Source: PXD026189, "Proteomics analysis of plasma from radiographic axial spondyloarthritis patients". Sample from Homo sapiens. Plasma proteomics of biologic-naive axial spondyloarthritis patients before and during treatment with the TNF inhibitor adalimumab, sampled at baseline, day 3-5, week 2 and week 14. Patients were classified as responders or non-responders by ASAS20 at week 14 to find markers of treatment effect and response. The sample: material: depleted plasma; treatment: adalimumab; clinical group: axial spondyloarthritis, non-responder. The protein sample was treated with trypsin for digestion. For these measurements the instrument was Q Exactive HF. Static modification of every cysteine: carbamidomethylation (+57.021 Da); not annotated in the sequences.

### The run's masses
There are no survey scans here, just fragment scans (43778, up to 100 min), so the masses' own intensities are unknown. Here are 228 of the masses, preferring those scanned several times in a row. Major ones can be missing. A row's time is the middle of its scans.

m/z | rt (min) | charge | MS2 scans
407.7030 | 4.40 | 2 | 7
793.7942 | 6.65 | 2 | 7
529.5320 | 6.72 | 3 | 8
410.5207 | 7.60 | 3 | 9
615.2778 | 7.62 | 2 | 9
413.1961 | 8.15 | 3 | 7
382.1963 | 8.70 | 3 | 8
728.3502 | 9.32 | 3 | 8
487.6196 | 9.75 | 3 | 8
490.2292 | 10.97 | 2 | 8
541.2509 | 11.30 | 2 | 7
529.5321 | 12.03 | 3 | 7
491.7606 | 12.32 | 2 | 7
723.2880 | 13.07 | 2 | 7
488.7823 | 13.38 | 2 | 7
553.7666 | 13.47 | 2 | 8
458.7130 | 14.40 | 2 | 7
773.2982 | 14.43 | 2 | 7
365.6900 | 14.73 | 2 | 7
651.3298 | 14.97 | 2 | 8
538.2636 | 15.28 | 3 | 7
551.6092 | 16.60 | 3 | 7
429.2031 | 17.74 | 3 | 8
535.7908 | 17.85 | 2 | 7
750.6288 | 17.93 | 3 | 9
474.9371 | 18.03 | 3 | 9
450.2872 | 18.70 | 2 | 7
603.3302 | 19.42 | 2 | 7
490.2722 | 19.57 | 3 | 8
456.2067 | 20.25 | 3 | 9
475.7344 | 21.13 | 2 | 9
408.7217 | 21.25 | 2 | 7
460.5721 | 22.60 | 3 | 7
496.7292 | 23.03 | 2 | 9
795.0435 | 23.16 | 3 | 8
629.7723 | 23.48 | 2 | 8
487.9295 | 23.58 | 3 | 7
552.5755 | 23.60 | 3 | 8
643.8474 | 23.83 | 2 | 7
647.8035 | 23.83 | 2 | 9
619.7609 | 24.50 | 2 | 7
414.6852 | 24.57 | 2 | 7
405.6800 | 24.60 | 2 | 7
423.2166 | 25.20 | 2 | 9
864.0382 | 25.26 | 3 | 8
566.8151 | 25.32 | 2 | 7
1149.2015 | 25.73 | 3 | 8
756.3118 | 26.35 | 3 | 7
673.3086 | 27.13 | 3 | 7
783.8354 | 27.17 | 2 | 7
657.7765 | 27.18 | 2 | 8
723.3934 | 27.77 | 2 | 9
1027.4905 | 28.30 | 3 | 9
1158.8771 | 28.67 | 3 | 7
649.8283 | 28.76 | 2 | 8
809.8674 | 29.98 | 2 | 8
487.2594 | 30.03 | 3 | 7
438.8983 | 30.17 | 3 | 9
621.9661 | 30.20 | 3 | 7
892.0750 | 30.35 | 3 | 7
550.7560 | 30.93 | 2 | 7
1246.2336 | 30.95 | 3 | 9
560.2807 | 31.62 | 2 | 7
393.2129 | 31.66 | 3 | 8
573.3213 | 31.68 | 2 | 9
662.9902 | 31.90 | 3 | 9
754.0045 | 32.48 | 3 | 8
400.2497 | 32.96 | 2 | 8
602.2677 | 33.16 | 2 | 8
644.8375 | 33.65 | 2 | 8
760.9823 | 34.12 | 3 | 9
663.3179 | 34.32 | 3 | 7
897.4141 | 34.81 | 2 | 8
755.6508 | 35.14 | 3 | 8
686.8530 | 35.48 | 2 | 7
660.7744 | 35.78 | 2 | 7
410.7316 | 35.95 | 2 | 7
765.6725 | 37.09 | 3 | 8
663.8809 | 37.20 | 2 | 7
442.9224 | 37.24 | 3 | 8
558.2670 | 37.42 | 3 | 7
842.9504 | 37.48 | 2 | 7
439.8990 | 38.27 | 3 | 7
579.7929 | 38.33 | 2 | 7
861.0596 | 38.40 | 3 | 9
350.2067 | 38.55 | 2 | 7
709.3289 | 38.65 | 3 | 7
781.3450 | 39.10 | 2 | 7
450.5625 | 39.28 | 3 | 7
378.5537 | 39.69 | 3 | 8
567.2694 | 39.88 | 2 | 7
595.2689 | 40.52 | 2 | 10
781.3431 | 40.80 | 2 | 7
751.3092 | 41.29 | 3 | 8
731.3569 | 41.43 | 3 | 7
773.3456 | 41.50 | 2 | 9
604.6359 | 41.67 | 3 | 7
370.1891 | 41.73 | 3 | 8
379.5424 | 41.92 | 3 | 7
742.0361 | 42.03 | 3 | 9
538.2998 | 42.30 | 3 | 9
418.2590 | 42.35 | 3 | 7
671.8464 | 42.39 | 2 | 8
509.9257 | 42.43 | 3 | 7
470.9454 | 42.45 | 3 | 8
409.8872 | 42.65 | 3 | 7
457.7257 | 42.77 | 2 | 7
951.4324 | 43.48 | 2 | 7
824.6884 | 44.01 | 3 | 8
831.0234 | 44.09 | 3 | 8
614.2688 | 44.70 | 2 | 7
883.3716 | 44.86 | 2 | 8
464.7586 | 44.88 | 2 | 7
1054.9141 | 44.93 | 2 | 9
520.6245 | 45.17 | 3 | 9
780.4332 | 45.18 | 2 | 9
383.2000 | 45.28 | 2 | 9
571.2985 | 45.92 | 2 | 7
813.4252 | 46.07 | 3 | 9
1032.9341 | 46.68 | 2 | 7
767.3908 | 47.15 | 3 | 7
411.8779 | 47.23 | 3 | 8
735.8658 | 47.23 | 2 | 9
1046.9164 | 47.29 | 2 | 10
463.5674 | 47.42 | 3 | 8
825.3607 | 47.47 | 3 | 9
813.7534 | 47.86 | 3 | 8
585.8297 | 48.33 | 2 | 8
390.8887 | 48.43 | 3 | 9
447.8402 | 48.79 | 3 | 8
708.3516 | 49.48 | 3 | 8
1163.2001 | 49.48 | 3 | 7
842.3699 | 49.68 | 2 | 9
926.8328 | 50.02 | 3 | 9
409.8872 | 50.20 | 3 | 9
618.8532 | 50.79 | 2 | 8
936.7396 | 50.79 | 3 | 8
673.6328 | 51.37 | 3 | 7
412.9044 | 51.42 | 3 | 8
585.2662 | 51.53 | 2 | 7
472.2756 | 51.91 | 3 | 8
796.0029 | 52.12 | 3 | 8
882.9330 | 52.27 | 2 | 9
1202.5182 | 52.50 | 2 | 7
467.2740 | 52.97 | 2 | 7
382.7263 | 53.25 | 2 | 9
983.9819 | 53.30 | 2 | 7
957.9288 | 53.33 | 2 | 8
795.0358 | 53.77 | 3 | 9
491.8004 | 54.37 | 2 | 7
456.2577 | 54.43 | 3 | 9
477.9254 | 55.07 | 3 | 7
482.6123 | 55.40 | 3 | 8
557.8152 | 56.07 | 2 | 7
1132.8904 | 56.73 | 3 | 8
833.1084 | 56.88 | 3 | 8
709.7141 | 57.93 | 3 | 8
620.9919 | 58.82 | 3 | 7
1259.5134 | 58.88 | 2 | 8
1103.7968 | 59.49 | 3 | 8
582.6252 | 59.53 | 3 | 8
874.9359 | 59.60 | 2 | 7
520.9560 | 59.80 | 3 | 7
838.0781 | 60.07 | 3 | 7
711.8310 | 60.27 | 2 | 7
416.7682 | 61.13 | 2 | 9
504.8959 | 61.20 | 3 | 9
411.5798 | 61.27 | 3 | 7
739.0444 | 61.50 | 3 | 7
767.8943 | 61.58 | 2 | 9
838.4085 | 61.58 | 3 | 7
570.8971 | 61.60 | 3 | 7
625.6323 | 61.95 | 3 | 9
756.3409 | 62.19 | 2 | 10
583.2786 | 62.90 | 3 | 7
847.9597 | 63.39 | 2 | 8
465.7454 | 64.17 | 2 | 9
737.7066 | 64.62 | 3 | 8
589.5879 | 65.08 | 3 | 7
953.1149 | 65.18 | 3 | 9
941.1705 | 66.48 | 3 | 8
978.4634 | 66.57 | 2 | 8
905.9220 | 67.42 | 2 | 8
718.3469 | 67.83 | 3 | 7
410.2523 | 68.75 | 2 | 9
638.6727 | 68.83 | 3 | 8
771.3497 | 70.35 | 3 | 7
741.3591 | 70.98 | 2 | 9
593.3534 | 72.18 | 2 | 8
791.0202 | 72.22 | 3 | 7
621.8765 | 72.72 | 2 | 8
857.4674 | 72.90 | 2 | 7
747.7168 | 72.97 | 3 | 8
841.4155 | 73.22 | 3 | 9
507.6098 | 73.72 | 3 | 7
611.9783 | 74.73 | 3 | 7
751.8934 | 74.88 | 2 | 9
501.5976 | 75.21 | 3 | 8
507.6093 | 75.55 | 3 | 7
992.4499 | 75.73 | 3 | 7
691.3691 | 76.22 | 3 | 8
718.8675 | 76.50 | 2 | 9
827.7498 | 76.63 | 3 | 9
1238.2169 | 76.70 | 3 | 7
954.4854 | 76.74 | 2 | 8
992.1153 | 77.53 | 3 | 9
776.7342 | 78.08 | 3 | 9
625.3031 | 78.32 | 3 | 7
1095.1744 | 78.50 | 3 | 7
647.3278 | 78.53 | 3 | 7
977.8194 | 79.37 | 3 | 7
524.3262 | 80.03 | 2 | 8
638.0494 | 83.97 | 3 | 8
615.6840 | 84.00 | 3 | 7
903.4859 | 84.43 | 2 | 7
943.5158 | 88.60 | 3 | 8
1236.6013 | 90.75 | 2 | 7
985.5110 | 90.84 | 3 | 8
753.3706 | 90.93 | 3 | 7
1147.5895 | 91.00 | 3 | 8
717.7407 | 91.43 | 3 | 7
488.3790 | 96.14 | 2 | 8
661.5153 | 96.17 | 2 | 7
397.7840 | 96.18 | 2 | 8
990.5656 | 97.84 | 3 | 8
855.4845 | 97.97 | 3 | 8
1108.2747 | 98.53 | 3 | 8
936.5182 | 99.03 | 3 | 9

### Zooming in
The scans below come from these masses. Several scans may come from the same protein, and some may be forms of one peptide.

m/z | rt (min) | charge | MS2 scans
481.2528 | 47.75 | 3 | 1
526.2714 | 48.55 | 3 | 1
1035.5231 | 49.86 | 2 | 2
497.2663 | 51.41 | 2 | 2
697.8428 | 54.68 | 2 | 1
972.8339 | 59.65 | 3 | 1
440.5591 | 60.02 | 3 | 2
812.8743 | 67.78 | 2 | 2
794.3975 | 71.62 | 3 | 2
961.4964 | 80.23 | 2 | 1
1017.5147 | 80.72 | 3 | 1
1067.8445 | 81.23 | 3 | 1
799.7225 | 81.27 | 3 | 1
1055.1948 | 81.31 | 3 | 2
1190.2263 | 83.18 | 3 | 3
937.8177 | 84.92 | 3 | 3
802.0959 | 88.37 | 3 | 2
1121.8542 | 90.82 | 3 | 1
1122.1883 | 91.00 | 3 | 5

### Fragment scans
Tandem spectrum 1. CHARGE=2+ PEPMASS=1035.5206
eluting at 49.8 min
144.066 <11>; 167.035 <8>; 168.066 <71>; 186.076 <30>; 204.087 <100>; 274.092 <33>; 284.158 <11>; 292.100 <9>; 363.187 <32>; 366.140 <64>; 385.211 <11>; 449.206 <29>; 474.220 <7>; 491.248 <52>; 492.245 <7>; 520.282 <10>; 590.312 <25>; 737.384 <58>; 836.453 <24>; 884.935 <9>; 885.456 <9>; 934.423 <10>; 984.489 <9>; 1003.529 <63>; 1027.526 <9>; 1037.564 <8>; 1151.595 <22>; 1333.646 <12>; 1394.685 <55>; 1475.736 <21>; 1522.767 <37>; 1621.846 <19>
Fragment annotation: [(363.187, "y3 +TDK"), (491.248, "y4 +Q"), (590.312, "y5 +V"), (737.384, "y6 +F"), (836.453, "y7 +V"), (1151.595, "y10 +DSL"), (1394.685, "y12 +NE"), (1522.767, "y13 +K"), (1621.846, "y14 +V"), (884.935, "y15²⁺ +M(+15.99)"), (449.206, "b4"), (474.220, "y4-NH3"), (284.158, "b3-H2O"), (385.211, "b4-CH4SO"), (1003.529, "prec-CH4SO²⁺")]
Peptide call: TTVM(+15.99)VKNEDSLVFVQTDK - 0.99
Source protein: Alpha-2-macroglobulin (A2M, P01023)

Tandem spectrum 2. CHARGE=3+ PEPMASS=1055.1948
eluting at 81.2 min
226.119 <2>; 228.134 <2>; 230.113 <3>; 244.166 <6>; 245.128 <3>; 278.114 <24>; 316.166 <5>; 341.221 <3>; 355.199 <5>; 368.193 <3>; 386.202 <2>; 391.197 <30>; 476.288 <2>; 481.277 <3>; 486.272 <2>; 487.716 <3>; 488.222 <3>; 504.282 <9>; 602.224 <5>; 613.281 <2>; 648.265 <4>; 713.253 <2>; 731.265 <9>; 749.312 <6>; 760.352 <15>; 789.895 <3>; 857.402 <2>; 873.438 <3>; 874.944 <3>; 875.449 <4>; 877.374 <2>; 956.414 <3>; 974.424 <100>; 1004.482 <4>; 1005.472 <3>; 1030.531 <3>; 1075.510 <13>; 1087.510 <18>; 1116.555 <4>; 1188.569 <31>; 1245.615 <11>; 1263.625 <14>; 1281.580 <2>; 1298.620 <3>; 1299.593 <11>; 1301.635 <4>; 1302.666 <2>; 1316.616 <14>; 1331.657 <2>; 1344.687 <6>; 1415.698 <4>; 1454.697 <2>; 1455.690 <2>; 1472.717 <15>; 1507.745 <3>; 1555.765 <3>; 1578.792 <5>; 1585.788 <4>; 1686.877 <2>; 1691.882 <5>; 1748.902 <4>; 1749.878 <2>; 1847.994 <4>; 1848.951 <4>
Fragment annotation: [(244.166, "y2 +PK"), (648.265, "y5 +CDE"), (749.312, "y6 +T"), (877.374, "y7 +Q"), (974.424, "y8 +P"), (487.716, "y8²⁺"), (1087.510, "y9 +L"), (1316.616, "y11 +QT"), (1472.717, "y13 +GV"), (1585.788, "y14 +L"), (278.114, "b2 +YN"), (391.197, "b3 +I"), (504.282, "b4 +L"), (1116.555, "b9"), (1263.625, "b10 +F"), (1507.745, "b12 +PF"), (1578.792, "b13 +A"), (789.895, "b13²⁺"), (1691.882, "b14 +L"), (1748.902, "b15 +G"), (874.944, "b15²⁺"), (355.199, "y3-H2O"), (956.414, "y8-H2O"), (1299.593, "y11-NH3"), (1454.697, "y13-H2O"), (1455.690, "y13-NH3"), (486.272, "b4-H2O"), (1245.615, "b10-H2O"), (1030.531, "b18-NH3²⁺"), (476.288, "a4"), (226.119, "int. PQ"), (228.134, "int. NI"), (230.113, "int. QT"), (245.128, "int. FP"), (316.166, "int. PFA"), (341.221, "int. NIL"), (386.202, "int. GVQT"), (602.224, "int. PQTCD"), (613.281, "int. PEKEE"), (731.265, "int. PQTCDE"), (760.352, "int. PEKEEF"), (488.222, "y8²⁺ M+1"), (875.449, "b15²⁺ M+1")]
Peptide call: YNILPEKEEFPFALGVQTLPQTCDEPK - 0.99
Source protein: Alpha-2-macroglobulin (A2M, P01023)

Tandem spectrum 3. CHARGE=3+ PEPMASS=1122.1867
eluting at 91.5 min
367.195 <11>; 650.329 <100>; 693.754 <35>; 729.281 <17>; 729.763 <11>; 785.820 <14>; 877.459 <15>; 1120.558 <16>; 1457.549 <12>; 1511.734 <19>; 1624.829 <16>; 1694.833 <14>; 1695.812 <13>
Fragment annotation: [(367.195, "y3 +GYK"), (650.329, "y5 +PW"), (877.459, "y7 +NL"), (1120.558, "y9 +NQ(+0.98)"), (1511.734, "y12 +DYI"), (1624.829, "y13 +I"), (1695.812, "y14 +A"), (1457.549, "b13")]
Peptide call: QPNCDDPETEEAALVAIDYINQ(+0.98)NLPWGYK - 0.50; alternatively QPNCDDPETEEAALVAIDYIN(+0.98)QNLPWGYK - 0.35
Source protein: Alpha-2-HS-glycoprotein (AHSG, P02765)

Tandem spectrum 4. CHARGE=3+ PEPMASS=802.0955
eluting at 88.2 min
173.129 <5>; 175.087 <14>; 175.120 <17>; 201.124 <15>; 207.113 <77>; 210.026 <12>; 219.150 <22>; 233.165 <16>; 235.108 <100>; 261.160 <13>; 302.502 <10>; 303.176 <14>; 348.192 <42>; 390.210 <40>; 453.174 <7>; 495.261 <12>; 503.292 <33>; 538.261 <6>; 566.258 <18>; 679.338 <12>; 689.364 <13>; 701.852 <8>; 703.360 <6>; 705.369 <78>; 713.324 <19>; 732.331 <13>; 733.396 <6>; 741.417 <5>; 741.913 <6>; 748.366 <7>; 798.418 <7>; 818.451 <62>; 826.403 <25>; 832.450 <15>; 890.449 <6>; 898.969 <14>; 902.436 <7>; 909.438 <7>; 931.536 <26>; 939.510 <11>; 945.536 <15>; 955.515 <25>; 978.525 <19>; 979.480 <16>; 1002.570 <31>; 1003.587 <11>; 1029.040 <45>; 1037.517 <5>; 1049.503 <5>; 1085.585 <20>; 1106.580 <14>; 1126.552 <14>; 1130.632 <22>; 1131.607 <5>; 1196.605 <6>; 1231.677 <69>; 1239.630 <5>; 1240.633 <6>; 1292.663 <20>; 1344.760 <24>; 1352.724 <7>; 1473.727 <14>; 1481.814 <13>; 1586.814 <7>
Fragment annotation: [(175.120, "y1 +R"), (303.176, "y2 +Q"), (390.210, "y3 +S"), (503.292, "y4 +L"), (705.369, "y5 +W(+15.99)"), (818.451, "y6 +I"), (931.536, "y7 +L"), (1002.570, "y8 +A"), (1130.632, "y9 +Q"), (1231.677, "y10 +T"), (1344.760, "y11 +I"), (1481.814, "y12 +H"), (741.417, "y12²⁺"), (898.969, "y15²⁺ +DEA"), (955.515, "y16²⁺ +I"), (1029.040, "y17²⁺ +F"), (1085.585, "y18²⁺ +I"), (235.108, "b2 +AY"), (348.192, "b3 +I"), (495.261, "b4 +F"), (701.852, "b12²⁺"), (1473.727, "b13 +A"), (1586.814, "b14 +L"), (832.450, "y14-H2O²⁺"), (890.449, "y15-NH3²⁺"), (1106.580, "b19-H2O²⁺"), (207.113, "a2"), (173.129, "int. LS-CO"), (201.124, "int. LS"), (233.165, "int. IF-CO"), (261.160, "int. IF"), (453.174, "int. DEAH"), (741.913, "y12²⁺ M+1")]
Peptide call: AYIFIDEAHITQALIW(+15.99)LSQR - 0.75
Source protein: Alpha-2-macroglobulin (A2M, P01023), if the peptide is right

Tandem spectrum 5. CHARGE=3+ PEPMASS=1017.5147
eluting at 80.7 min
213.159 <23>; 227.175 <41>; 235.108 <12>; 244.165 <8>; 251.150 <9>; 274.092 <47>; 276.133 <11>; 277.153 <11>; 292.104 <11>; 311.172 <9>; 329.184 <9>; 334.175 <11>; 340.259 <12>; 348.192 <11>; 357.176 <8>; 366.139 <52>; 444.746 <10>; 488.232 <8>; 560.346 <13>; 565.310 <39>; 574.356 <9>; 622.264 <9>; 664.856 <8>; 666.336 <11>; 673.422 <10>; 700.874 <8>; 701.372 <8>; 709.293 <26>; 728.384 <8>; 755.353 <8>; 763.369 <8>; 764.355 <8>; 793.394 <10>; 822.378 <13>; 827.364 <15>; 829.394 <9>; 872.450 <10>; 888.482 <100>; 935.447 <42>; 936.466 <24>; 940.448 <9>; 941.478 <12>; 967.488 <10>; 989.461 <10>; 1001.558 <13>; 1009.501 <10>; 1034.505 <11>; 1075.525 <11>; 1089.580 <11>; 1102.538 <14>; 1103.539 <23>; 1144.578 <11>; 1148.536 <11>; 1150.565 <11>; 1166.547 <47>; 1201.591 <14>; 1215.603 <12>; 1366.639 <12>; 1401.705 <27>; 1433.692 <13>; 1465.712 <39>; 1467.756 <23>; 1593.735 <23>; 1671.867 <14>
Fragment annotation: [(827.364, "y7"), (940.448, "y8 +L"), (1166.547, "y10 +PE"), (1366.639, "y12 +SL"), (1465.712, "y13 +V"), (276.133, "b2 +FQ"), (989.461, "b8"), (1102.538, "b9 +L"), (1215.603, "b10 +L"), (664.856, "b11²⁺ +L"), (763.369, "y7-CH4SO"), (1148.536, "y10-H2O"), (1103.539, "b9 M+1")]
Peptide call: FQVDN(+0.98)NNRLLLQQVSLPELPGEYSM(+15.99)K at M+1 - 0.70
Source protein: Alpha-2-macroglobulin (A2M, P01023), if the peptide is right

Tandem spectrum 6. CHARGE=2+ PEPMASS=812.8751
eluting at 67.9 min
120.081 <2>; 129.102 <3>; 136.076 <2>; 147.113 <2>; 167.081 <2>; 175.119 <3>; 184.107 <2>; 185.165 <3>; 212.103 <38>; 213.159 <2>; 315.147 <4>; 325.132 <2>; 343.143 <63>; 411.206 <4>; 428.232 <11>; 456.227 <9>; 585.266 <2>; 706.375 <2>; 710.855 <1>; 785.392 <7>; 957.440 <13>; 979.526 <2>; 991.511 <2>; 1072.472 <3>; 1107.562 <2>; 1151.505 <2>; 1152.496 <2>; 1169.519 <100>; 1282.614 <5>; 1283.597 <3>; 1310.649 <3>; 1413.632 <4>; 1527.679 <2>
Fragment annotation: -
Peptide call: no confident match

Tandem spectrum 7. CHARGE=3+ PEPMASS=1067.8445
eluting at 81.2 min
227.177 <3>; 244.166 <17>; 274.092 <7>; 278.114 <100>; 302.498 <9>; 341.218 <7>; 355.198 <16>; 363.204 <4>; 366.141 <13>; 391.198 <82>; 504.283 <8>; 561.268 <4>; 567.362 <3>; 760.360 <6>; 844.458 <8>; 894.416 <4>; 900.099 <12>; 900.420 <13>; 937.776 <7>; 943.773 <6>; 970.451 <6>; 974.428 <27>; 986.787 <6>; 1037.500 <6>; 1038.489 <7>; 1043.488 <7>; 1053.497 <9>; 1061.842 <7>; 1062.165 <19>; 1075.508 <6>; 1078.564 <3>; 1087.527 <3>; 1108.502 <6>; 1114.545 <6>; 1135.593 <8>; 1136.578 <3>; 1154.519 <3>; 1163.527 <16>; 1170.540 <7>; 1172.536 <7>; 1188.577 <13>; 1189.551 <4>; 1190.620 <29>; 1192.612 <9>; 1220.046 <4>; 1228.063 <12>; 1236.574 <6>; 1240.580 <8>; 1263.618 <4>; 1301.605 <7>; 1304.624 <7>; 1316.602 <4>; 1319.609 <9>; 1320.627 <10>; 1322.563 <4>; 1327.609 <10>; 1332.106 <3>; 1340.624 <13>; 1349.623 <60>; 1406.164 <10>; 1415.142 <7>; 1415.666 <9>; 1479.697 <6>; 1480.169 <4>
Against scan 2, this peptide measures about 37.95 Da heavier. The peaks in common include that scan's b2, b3, b4, y2, y8, y9 and y11. Moved by the same mass: scan 2's b9 to 1154.519.
Fragment annotation: [(244.166, "y2 +PK"), (974.428, "y8"), (1087.527, "y9 +L"), (1188.577, "y10 +T"), (1316.602, "y11 +Q"), (1415.666, "y12 +V"), (1172.536, "y20²⁺"), (1236.574, "y21²⁺ +K"), (1349.623, "y23²⁺ +PE"), (1406.164, "y24²⁺ +L"), (278.114, "b2 +YN"), (391.198, "b3 +I"), (504.283, "b4 +L"), (1154.519, "b9"), (1301.605, "b10 +F"), (1114.545, "b19²⁺"), (1415.142, "b24²⁺"), (1479.697, "b25²⁺ +E"), (355.198, "y3-H2O"), (1170.540, "y10-H2O"), (1163.527, "y20-H2O²⁺"), (1228.063, "y21-NH3²⁺"), (1340.624, "y23-H2O²⁺"), (363.204, "a3"), (1061.842, "prec-H2O³⁺"), (1062.165, "prec-NH3³⁺"), (227.177, "int. IL"), (341.218, "int. NIL")]
Peptide call: YNILPEKEEFPFALGVQTLPQTCDEPK with a potassium ion in place of a proton (+37.956 Da) (unlocalised) - 0.90
Source protein: Alpha-2-macroglobulin (A2M, P01023)

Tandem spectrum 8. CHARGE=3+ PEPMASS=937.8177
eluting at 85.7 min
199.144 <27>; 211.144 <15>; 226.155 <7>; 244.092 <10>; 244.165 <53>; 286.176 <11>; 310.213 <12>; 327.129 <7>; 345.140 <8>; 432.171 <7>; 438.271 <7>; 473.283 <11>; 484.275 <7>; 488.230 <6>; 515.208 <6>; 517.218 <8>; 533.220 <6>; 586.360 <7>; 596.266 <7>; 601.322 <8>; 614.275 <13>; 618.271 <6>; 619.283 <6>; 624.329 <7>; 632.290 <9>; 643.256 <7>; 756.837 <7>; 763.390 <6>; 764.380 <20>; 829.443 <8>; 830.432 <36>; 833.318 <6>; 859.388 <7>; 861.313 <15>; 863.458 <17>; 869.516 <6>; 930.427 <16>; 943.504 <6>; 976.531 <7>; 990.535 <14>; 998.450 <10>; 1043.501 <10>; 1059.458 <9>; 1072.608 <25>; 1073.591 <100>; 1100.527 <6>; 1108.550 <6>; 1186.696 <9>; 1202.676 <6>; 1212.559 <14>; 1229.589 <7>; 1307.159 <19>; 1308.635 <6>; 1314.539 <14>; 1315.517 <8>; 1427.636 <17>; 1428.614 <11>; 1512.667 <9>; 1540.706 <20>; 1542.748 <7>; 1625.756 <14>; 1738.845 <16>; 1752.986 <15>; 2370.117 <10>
Fragment annotation: [(244.165, "y2 +PK"), (488.230, "y4 +Q(+0.98)D"), (601.322, "y5 +I"), (764.380, "y6 +Y"), (863.458, "y7 +V"), (976.531, "y8 +L"), (1073.591, "y9 +P"), (1752.986, "y15"), (1307.159, "y22²⁺"), (199.144, "b2 +VV"), (286.176, "b3 +S"), (1059.458, "b9"), (1512.667, "b13"), (756.837, "b13²⁺"), (1625.756, "b14 +L"), (1738.845, "b15 +I"), (226.155, "y2-H2O"), (211.144, "int. PL"), (244.092, "int. EN"), (310.213, "int. PLV"), (586.360, "int. PLVYI")]
Peptide call: VVSMDENFHPLNELIPLVYIQ(+0.98)DPK - 0.95
Source protein: Alpha-2-macroglobulin (A2M, P01023)

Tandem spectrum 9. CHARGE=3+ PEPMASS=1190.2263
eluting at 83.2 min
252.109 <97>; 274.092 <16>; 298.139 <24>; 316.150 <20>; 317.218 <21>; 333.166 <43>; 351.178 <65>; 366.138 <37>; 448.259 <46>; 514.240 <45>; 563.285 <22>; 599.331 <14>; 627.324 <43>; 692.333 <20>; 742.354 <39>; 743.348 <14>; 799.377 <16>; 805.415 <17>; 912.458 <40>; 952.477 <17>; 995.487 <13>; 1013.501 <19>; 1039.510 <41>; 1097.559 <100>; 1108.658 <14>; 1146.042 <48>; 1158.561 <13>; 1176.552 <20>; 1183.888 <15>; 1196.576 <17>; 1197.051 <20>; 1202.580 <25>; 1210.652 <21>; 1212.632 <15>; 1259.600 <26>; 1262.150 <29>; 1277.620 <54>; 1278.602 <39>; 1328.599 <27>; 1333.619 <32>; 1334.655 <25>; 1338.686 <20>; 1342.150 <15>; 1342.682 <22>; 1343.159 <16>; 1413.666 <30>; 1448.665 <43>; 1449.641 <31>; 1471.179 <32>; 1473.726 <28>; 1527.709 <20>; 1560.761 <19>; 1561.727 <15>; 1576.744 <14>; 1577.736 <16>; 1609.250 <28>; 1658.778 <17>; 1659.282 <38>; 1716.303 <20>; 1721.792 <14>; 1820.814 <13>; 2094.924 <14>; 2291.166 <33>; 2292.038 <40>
Fragment annotation: [(317.218, "y3 +GLK"), (448.259, "y4 +M"), (563.285, "y5 +D"), (692.333, "y6 +E"), (805.415, "y7 +L"), (952.477, "y8 +F"), (1039.510, "y9 +S"), (1202.580, "y10 +Y"), (1333.619, "y11 +M"), (1448.665, "y12 +D"), (1576.744, "y13 +K"), (2094.924, "y18"), (1146.042, "y20²⁺ +PV"), (1196.576, "y21²⁺ +T"), (1328.599, "y23²⁺ +TY"), (1413.666, "y25²⁺ +GI"), (1471.179, "y26²⁺ +N(+0.98)"), (1527.709, "y27²⁺ +I"), (1609.250, "y28²⁺ +Y"), (1658.778, "y29²⁺ +V"), (252.109, "b2 +HN"), (351.178, "b3 +V"), (514.240, "b4 +Y"), (627.324, "b5 +I"), (742.354, "b6 +N(+0.98)"), (799.377, "b7 +G"), (912.458, "b8 +I"), (1013.501, "b9 +T"), (1176.552, "b10 +Y"), (1277.620, "b11 +T"), (1473.726, "b13 +PV"), (1560.761, "b14 +S"), (333.166, "b3-H2O"), (995.487, "b9-H2O"), (1158.561, "b10-H2O"), (1259.600, "b11-H2O"), (599.331, "a5"), (1183.888, "prec-H2O³⁺"), (1577.736, "y13 M+1"), (1659.282, "y29²⁺ M+1")]
Peptide call: HNVYIN(+0.98)GITYTPVSSTNEKDMYSFLEDMGLK at M+1 - 0.90
Source protein: Alpha-2-macroglobulin (A2M, P01023)

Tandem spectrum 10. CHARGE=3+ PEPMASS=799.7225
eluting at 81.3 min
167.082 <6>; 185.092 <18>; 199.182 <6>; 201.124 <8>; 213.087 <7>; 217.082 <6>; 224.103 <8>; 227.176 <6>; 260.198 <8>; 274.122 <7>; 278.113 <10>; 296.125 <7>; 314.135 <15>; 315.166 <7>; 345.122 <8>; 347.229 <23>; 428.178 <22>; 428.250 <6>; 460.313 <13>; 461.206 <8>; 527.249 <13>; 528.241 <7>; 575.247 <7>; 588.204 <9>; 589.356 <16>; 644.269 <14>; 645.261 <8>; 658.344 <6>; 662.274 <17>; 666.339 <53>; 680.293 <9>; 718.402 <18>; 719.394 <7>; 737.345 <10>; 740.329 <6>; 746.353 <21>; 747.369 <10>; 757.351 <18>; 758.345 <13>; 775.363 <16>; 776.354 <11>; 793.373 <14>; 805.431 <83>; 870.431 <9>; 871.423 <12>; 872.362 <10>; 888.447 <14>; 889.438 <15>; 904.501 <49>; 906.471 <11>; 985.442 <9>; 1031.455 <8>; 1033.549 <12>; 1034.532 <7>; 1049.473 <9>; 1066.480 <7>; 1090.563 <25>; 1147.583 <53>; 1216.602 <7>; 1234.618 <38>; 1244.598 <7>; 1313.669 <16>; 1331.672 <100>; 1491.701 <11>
Fragment annotation: [(260.198, "y2 +LK"), (347.229, "y3 +S"), (460.313, "y4 +L"), (589.356, "y5 +E"), (718.402, "y6 +E"), (805.431, "y7 +S"), (904.501, "y8 +V"), (1033.549, "y9 +E"), (1090.563, "y10 +G"), (1147.583, "y11 +G"), (1234.618, "y12 +S"), (1331.672, "y13 +P"), (666.339, "y13²⁺"), (1491.701, "y14 +C"), (746.353, "y14²⁺"), (680.293, "b6"), (793.373, "b7 +L"), (1066.480, "b9 +LC"), (1216.602, "y12-H2O"), (1313.669, "y13-H2O"), (737.345, "y14-H2O²⁺"), (213.087, "b2-H2O"), (314.135, "b3-H2O"), (461.206, "b4-H2O"), (575.247, "b5-H2O"), (662.274, "b6-H2O"), (775.363, "b7-H2O"), (776.354, "b7-NH3"), (888.447, "b8-H2O"), (889.438, "b8-NH3"), (167.082, "int. PS-H2O"), (185.092, "int. PS"), (199.182, "int. LL-CO"), (201.124, "int. SL"), (217.082, "int. SE"), (227.176, "int. LL"), (274.122, "int. LC"), (315.166, "int. NSL"), (345.122, "int. CPS"), (428.178, "int. PSGGE"), (428.250, "int. NSLL"), (527.249, "int. PSGGEV")]
Peptide call: ETTFNSLLCPSGGEVSEELSLK - 0.99
Source protein: Alpha-2-macroglobulin (A2M, P01023)

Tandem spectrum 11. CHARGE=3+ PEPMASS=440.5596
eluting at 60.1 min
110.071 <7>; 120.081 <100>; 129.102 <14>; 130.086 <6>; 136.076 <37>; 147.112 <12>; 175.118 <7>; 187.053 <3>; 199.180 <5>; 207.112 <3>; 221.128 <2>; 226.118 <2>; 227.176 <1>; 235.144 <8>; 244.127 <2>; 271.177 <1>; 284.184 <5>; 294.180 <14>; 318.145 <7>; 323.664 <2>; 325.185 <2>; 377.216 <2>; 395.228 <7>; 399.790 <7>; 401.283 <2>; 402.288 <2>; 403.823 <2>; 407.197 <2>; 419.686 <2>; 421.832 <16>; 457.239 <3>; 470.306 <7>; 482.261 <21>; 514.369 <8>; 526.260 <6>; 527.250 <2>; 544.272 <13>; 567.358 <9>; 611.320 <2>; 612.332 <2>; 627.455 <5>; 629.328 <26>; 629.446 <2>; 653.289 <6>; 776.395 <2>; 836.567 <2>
Fragment annotation: [(147.112, "y1 +K"), (294.180, "y2 +F"), (395.228, "y3 +T"), (482.261, "y4 +S"), (629.328, "y5 +F"), (776.395, "y6 +F"), (244.127, "b2 +DK"), (457.239, "b4 +VN"), (544.272, "b5 +S"), (129.102, "y1-H2O"), (130.086, "y1-NH3"), (377.216, "y3-H2O"), (611.320, "y5-H2O"), (226.118, "b2-H2O"), (325.185, "b3-H2O"), (526.260, "b5-H2O"), (527.250, "b5-NH3"), (120.081, "imm. F")]
Peptide call: DKVNSFFSTFK - 0.99
Source protein: Apolipoprotein A-IV (APOA4, P06727)

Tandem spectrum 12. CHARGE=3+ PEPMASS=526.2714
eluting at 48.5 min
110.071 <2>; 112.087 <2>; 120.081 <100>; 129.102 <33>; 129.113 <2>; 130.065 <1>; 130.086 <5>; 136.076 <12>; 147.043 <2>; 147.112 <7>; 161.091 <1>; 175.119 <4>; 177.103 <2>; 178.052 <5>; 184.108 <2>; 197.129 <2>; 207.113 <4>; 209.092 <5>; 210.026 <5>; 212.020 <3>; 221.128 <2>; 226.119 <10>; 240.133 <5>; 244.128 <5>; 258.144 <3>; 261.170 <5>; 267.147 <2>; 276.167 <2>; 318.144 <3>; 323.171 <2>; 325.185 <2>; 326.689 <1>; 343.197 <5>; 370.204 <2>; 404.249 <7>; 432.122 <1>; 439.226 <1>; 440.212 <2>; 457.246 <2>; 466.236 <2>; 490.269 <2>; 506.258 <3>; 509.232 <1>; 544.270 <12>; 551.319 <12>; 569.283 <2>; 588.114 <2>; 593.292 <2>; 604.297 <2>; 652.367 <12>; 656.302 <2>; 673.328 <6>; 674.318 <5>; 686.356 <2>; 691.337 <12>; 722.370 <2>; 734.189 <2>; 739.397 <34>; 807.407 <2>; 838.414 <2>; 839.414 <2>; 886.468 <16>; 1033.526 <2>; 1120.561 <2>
Compared with scan 11, the neutral mass is about 257.14 Da heavier. Recurring here: that scan's b2, b4, b5 and y1. Moved by the same mass: scan 11's y2 to 551.319 (y4 here), y3 to 652.367 (y5 here), y4 to 739.397 (y6 here), y5 to 886.468 (y7 here), y6 to 1033.526 (y8 here).
Fragment annotation: [(147.112, "y1 +K"), (404.249, "y3 +KE"), (551.319, "y4 +F"), (276.167, "y4²⁺"), (652.367, "y5 +T"), (326.689, "y5²⁺"), (739.397, "y6 +S"), (370.204, "y6²⁺"), (886.468, "y7 +F"), (1033.526, "y8 +F"), (1120.561, "y9 +S"), (244.128, "b2 +DK"), (343.197, "b3 +V"), (457.246, "b4 +N"), (544.270, "b5 +S"), (691.337, "b6 +F"), (838.414, "b7 +F"), (129.102, "y1-H2O"), (130.086, "y1-NH3"), (258.144, "y2-H2O"), (722.370, "y6-NH3"), (226.119, "b2-H2O"), (325.185, "b3-H2O"), (439.226, "b4-H2O"), (440.212, "b4-NH3"), (673.328, "b6-H2O"), (674.318, "b6-NH3"), (506.258, "int. TFKE"), (120.081, "imm. F")]
Peptide call: DKVNSFFSTFKEK - 0.99
Source protein: Apolipoprotein A-IV (APOA4, P06727)

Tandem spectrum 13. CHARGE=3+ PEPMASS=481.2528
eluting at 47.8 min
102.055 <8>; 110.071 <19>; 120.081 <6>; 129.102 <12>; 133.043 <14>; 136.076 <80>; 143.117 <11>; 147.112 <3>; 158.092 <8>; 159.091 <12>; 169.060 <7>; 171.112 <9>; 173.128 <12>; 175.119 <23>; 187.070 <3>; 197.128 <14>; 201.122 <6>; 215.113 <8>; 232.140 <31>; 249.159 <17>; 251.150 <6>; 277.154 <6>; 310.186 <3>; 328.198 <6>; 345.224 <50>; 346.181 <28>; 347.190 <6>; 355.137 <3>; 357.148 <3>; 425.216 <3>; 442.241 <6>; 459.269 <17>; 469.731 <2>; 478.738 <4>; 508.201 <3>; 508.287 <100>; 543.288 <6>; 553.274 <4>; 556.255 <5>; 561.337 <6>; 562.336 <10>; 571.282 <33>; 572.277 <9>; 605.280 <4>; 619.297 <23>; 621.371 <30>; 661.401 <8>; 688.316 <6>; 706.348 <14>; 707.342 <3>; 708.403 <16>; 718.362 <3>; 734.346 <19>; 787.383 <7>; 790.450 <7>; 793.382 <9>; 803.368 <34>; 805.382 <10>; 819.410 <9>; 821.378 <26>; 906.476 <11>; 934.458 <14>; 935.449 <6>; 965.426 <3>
Fragment annotation: [(175.119, "y1 +R"), (232.140, "y2 +G"), (345.224, "y3 +I"), (508.287, "y4 +Y"), (621.371, "y5 +L"), (708.403, "y6 +S"), (442.241, "b4"), (571.282, "b5 +E"), (734.346, "b6 +Y"), (821.378, "b7 +S"), (934.458, "b8 +L"), (158.092, "y1-NH3"), (215.113, "y2-NH3"), (328.198, "y3-NH3"), (425.216, "b4-NH3"), (553.274, "b5-H2O"), (803.368, "b7-H2O"), (102.055, "a1"), (543.288, "a5"), (706.348, "a6"), (793.382, "a7"), (143.117, "int. IG-CO"), (171.112, "int. IG"), (173.128, "int. SL-CO"), (201.122, "int. SL"), (249.159, "int. LY-CO"), (277.154, "int. LY"), (136.076, "imm. Y")]
Peptide call: ERVGEYSLYIGR - 0.99
Source protein: Serum amyloid P-component (APCS, P02743)
Another precursor seems to contribute: EGWIHTVCINGR (3+), giving b2 187.070, y3 346.181, y4 459.269, y5 619.297, y6 718.362, y7 819.410

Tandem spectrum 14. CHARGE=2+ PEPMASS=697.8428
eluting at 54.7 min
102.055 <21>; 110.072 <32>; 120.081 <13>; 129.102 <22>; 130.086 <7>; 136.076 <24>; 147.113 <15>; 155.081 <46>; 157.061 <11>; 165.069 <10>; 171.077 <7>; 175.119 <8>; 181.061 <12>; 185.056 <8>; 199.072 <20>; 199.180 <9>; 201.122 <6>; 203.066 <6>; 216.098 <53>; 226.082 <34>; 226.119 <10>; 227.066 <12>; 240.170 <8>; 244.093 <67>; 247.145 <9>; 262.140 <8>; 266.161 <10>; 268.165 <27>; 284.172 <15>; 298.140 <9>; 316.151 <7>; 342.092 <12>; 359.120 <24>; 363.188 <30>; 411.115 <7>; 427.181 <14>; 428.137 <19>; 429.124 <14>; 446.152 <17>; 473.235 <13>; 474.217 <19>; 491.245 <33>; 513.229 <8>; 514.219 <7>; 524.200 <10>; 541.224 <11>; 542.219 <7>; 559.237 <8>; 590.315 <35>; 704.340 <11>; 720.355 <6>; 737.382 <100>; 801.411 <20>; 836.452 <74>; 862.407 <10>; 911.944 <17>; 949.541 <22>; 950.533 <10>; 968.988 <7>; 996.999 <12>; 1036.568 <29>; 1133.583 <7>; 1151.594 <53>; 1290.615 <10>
Against scan 1, this peptide measures about 675.36 Da lighter. Shared peaks include that scan's y3, y4, y5, y6, y7 and y10.
Fragment annotation: [(147.113, "y1 +K"), (262.140, "y2 +D"), (363.188, "y3 +T"), (491.245, "y4 +Q"), (590.315, "y5 +V"), (737.382, "y6 +F"), (836.452, "y7 +V"), (949.541, "y8 +L"), (1036.568, "y9 +S"), (1151.594, "y10 +D"), (244.093, "b2 +NE"), (359.120, "b3 +D"), (446.152, "b4 +S"), (559.237, "b5 +L"), (129.102, "y1-H2O"), (130.086, "y1-NH3"), (473.235, "y4-H2O"), (474.217, "y4-NH3"), (720.355, "y6-NH3"), (1133.583, "y10-H2O"), (226.082, "b2-H2O"), (227.066, "b2-NH3"), (342.092, "b3-NH3"), (428.137, "b4-H2O"), (429.124, "b4-NH3"), (541.224, "b5-H2O"), (216.098, "a2"), (185.056, "int. DS-H2O"), (201.122, "int. SL"), (203.066, "int. DS"), (247.145, "int. VF"), (298.140, "int. DSL-H2O"), (316.151, "int. DSL"), (102.055, "imm. E"), (120.081, "imm. F")]
Peptide call: NEDSLVFVQTDK - 0.99
Source protein: Alpha-2-macroglobulin (A2M, P01023)

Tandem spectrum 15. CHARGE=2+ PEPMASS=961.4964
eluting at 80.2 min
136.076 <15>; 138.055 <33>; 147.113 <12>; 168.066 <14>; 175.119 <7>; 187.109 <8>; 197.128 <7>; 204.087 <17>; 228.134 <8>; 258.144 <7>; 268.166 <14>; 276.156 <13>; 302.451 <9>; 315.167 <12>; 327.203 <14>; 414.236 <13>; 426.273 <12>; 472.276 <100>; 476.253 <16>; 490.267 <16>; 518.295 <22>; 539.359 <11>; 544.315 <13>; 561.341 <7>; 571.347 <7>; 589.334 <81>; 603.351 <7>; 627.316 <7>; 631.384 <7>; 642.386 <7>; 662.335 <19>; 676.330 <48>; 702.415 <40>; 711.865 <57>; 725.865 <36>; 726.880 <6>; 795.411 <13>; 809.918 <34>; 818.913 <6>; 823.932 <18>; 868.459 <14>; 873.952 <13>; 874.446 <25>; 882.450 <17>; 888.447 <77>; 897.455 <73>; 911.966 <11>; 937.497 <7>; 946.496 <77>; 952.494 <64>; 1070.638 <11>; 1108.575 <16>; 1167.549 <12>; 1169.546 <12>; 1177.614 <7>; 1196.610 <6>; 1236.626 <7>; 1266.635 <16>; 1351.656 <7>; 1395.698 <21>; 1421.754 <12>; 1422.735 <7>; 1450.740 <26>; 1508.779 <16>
Fragment annotation: [(147.113, "y1 +K"), (276.156, "y2 +E"), (472.276, "y4 +PV"), (571.347, "y5 +V"), (642.386, "y6 +A"), (1070.638, "y10"), (1395.698, "y13 +E(+37.95)AS"), (1508.779, "y14 +L"), (818.913, "y15²⁺ +Q"), (868.459, "y16²⁺ +V"), (911.966, "y17²⁺ +S"), (187.109, "b2 +VS"), (414.236, "b4 +VQ"), (1167.549, "b11"), (1351.656, "b13 +LA"), (1450.740, "b14 +V"), (258.144, "y2-H2O"), (809.918, "y15-H2O²⁺"), (268.166, "b3-H2O"), (1422.735, "a14"), (952.494, "prec-H2O²⁺"), (315.167, "int. SVQ")]
Peptide call: VSVQLEASPAFLAVPVEK and a calcium ion in place of two protons (+37.947 Da), position not fixed by the fragments - 0.90
Source protein: Alpha-2-macroglobulin (A2M, P01023)

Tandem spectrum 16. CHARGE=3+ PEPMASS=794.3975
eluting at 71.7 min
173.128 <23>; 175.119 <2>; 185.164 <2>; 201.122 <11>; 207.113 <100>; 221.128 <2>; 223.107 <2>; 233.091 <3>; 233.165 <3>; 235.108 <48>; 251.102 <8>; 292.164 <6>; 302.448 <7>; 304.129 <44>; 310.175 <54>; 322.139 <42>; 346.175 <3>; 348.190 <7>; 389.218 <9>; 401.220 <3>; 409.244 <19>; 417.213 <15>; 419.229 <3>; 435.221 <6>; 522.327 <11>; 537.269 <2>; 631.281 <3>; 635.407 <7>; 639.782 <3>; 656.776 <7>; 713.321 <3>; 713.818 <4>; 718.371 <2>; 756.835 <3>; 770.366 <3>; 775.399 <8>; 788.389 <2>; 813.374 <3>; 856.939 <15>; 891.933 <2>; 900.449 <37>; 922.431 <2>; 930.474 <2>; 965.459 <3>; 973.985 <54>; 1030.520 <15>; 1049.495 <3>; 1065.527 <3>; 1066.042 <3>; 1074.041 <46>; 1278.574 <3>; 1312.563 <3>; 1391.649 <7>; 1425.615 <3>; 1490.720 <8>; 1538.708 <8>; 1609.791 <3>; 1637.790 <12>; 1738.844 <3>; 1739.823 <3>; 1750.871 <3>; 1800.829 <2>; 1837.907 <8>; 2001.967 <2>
Fragment annotation: [(310.175, "y2 +YK"), (409.244, "y3 +V"), (522.327, "y4 +L"), (635.407, "y5 +L"), (718.371, "y12²⁺"), (775.399, "y13²⁺ +N"), (856.939, "y14²⁺ +Y"), (900.449, "y15²⁺ +S"), (973.985, "y16²⁺ +F"), (1030.520, "y17²⁺ +L"), (1074.041, "y18²⁺ +S"), (235.108, "b2 +AY"), (322.139, "b3 +S"), (435.221, "b4 +L"), (292.164, "y2-H2O"), (891.933, "y15-NH3²⁺"), (965.459, "y16-NH3²⁺"), (1065.527, "y18-NH3²⁺"), (304.129, "b3-H2O"), (417.213, "b4-H2O"), (207.113, "a2"), (788.389, "prec-H2O³⁺"), (173.128, "int. SL-CO"), (201.122, "int. SL"), (223.107, "int. YS-CO"), (233.091, "int. YS-H2O"), (251.102, "int. YS"), (348.190, "int. SLF")]
Peptide call: AYSLFSYNTQGRDNELLVYK - 0.99
Source protein: Serum amyloid P-component (APCS, P02743)

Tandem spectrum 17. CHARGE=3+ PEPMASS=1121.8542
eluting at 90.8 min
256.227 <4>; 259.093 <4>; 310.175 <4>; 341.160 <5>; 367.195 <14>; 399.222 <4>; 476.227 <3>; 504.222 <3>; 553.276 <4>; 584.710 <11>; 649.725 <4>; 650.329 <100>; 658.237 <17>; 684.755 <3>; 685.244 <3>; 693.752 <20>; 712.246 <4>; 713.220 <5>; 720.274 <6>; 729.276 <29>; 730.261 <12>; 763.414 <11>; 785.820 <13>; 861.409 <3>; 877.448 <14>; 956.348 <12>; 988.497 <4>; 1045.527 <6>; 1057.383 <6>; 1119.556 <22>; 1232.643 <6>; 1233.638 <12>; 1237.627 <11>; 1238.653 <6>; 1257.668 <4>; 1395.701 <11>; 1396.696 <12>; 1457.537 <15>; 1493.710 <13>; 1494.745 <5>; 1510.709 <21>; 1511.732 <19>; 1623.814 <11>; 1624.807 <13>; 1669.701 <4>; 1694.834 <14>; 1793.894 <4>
Fragment annotation: [(310.175, "y2 +YK"), (367.195, "y3 +G"), (553.276, "y4 +W"), (650.329, "y5 +P"), (763.414, "y6 +L"), (877.448, "y7 +N"), (1119.556, "y9 +NQ"), (1232.643, "y10 +I"), (1395.701, "y11 +Y"), (1510.709, "y12 +D"), (1623.814, "y13 +I"), (1694.834, "y14 +A"), (1793.894, "y15 +V"), (956.348, "b8"), (1057.383, "b9 +T"), (1457.537, "b13"), (1669.701, "b15 +LV"), (988.497, "y8-NH3"), (1493.710, "y12-NH3"), (712.246, "b6-H2O"), (713.220, "b6-NH3"), (259.093, "int. EE"), (341.160, "int. PWG"), (399.222, "int. VAID"), (504.222, "int. PWGY"), (1396.696, "y11 M+1"), (1624.807, "y13 M+1")]
Peptide call: QPNCDDPETEEAALVAIDYINQNLPWGYK - 0.98
Source protein: Alpha-2-HS-glycoprotein (AHSG, P02765)

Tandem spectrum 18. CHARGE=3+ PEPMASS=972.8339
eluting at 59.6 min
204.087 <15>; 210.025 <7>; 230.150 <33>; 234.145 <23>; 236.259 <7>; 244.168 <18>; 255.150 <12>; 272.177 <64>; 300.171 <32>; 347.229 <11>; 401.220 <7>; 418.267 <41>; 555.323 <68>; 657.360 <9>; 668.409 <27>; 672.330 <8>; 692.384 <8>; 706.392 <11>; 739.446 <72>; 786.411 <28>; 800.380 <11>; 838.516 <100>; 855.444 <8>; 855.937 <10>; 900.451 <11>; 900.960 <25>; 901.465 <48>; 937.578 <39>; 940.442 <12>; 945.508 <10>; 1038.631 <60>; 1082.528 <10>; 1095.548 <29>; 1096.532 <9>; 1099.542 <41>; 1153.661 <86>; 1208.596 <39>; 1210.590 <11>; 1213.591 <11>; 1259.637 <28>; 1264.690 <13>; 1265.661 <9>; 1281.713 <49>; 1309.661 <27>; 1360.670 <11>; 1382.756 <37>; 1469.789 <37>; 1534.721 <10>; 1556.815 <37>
Fragment annotation: [(234.145, "y2 +SK"), (347.229, "y3 +L"), (418.267, "y4 +A"), (555.323, "y5 +H"), (668.409, "y6 +L"), (739.446, "y7 +A"), (838.516, "y8 +V"), (937.578, "y9 +V"), (1038.631, "y10 +T"), (1153.661, "y11 +D"), (1281.713, "y12 +Q"), (1382.756, "y13 +T"), (1469.789, "y14 +S"), (1556.815, "y15 +S"), (300.171, "b2 +WI"), (401.220, "b3 +T"), (657.360, "b5 +KQ"), (786.411, "b6 +Q(+0.98)"), (900.451, "b7 +N"), (1099.542, "b9 +AQ"), (1213.591, "b11 +GG"), (1360.670, "b12 +F"), (1534.721, "b14 +SS"), (1264.690, "y12-NH3"), (900.960, "y18-NH3²⁺"), (1082.528, "b9-NH3"), (672.330, "b12-NH3²⁺"), (272.177, "a2"), (230.150, "int. TK"), (901.465, "y18-NH3²⁺ M+1")]
Peptide call: WITKQQ(+0.98)NAQGGFSSTQDTVVALHALSK - 0.50; alternatively WITKQ(+0.98)QNAQGGFSSTQDTVVALHALSK - 0.35; alternatively WITKQQN(+0.98)AQGGFSSTQDTVVALHALSK - 0.05
Source protein: Alpha-2-macroglobulin (A2M, P01023)

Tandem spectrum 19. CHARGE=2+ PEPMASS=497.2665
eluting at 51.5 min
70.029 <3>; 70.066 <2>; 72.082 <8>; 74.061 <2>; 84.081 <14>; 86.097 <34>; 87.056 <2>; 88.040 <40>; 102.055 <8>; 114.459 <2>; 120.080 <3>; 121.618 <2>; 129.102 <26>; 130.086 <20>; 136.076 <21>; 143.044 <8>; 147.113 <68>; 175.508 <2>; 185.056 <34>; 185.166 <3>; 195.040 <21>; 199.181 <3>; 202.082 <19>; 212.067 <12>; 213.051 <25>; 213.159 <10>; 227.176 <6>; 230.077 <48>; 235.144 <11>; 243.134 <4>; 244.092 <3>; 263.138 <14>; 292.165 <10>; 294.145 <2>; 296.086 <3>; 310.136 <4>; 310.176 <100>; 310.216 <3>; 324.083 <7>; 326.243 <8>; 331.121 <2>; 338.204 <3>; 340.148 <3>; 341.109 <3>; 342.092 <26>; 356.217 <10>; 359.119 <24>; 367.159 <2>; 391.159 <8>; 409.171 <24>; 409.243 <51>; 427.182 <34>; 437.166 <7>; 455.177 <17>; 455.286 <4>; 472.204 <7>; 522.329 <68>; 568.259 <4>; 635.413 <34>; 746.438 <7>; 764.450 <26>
Against scan 16, this peptide measures about 1387.65 Da lighter. Recurring here: scan 16's y2, y3, y4 and y5.
Fragment annotation: [(147.113, "y1 +K"), (310.176, "y2 +Y"), (409.243, "y3 +V"), (522.329, "y4 +L"), (635.413, "y5 +L"), (764.450, "y6 +E"), (230.077, "b2 +DN"), (359.119, "b3 +E"), (472.204, "b4 +L"), (129.102, "y1-H2O"), (130.086, "y1-NH3"), (292.165, "y2-H2O"), (746.438, "y6-H2O"), (212.067, "b2-H2O"), (213.051, "b2-NH3"), (341.109, "b3-H2O"), (342.092, "b3-NH3"), (455.177, "b4-NH3"), (568.259, "b5-NH3"), (88.040, "a1"), (202.082, "a2"), (331.121, "a3"), (185.166, "int. LV-CO"), (199.181, "int. LL-CO"), (213.159, "int. LV"), (227.176, "int. LL"), (235.144, "int. VY-CO"), (243.134, "int. EL"), (244.092, "int. NE"), (263.138, "int. VY"), (326.243, "int. LLV"), (356.217, "int. ELL"), (455.286, "int. ELLV"), (72.082, "imm. V"), (84.081, "imm. K-NH3"), (86.097, "imm. L/I"), (87.056, "imm. N"), (102.055, "imm. E"), (136.076, "imm. Y")]
Peptide call: DNELLVYK - 0.99
Source protein: Serum amyloid P-component (APCS, P02743)

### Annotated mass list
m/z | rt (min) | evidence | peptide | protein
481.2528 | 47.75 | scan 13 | ERVGEYSLYIGR | APCS
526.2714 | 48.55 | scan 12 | DKVNSFFSTFKEK | APOA4
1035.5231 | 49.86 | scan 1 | TTVM(+15.99)VKNEDSLVFVQTDK | A2M
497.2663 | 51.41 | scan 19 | DNELLVYK | APCS
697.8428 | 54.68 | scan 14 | NEDSLVFVQTDK | A2M
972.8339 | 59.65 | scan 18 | WITKQQ(+0.98)NAQGGFSSTQDTVVALHALSK (site uncertain) | A2M
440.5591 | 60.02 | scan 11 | DKVNSFFSTFK | APOA4
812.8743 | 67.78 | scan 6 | unknown | -
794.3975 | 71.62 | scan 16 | AYSLFSYNTQGRDNELLVYK | APCS
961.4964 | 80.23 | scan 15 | VSVQLEASPAFLAVPVEK, carrying a calcium ion in place of two protons (+37.947 Da) at an undetermined site | A2M
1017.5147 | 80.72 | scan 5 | FQVDN(+0.98)NNRLLLQQVSLPELPGEYSM(+15.99)K at M+1 (uncertain) | A2M, if the peptide is right
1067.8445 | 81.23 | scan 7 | YNILPEKEEFPFALGVQTLPQTCDEPK with a potassium ion in place of a proton (+37.956 Da) (unlocalised) | A2M
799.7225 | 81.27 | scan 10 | ETTFNSLLCPSGGEVSEELSLK | A2M
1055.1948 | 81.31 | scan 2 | YNILPEKEEFPFALGVQTLPQTCDEPK | A2M
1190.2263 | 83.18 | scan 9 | HNVYIN(+0.98)GITYTPVSSTNEKDMYSFLEDMGLK at M+1 | A2M
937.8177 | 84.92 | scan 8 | VVSMDENFHPLNELIPLVYIQ(+0.98)DPK | A2M
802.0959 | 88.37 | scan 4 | AYIFIDEAHITQALIW(+15.99)LSQR (uncertain) | A2M, if the peptide is right
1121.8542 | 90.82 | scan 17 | QPNCDDPETEEAALVAIDYINQNLPWGYK | AHSG
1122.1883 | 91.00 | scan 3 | QPNCDDPETEEAALVAIDYINQ(+0.98)NLPWGYK (site uncertain) | AHSG

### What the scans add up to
- Scans 1, 2, 7, 8, 9, 10, 14, 15 and 18: 8 peptides of Alpha-2-macroglobulin (A2M, P01023). These scans cover residues 118-135, 148-171, 646-676, 824-841, 913-934, 1237-1263 and 1330-1356 of its 1474 residues. Scans 4 and 5 may belong here too.
- Scans 11 and 12: 2 peptides of Apolipoprotein A-IV (APOA4, P06727). These scans cover residues 349-361 of its 396 residues.
- Scans 13, 16 and 19: 3 peptides of Serum amyloid P-component (APCS, P02743). These scans cover residues 65-96 of its 223 residues.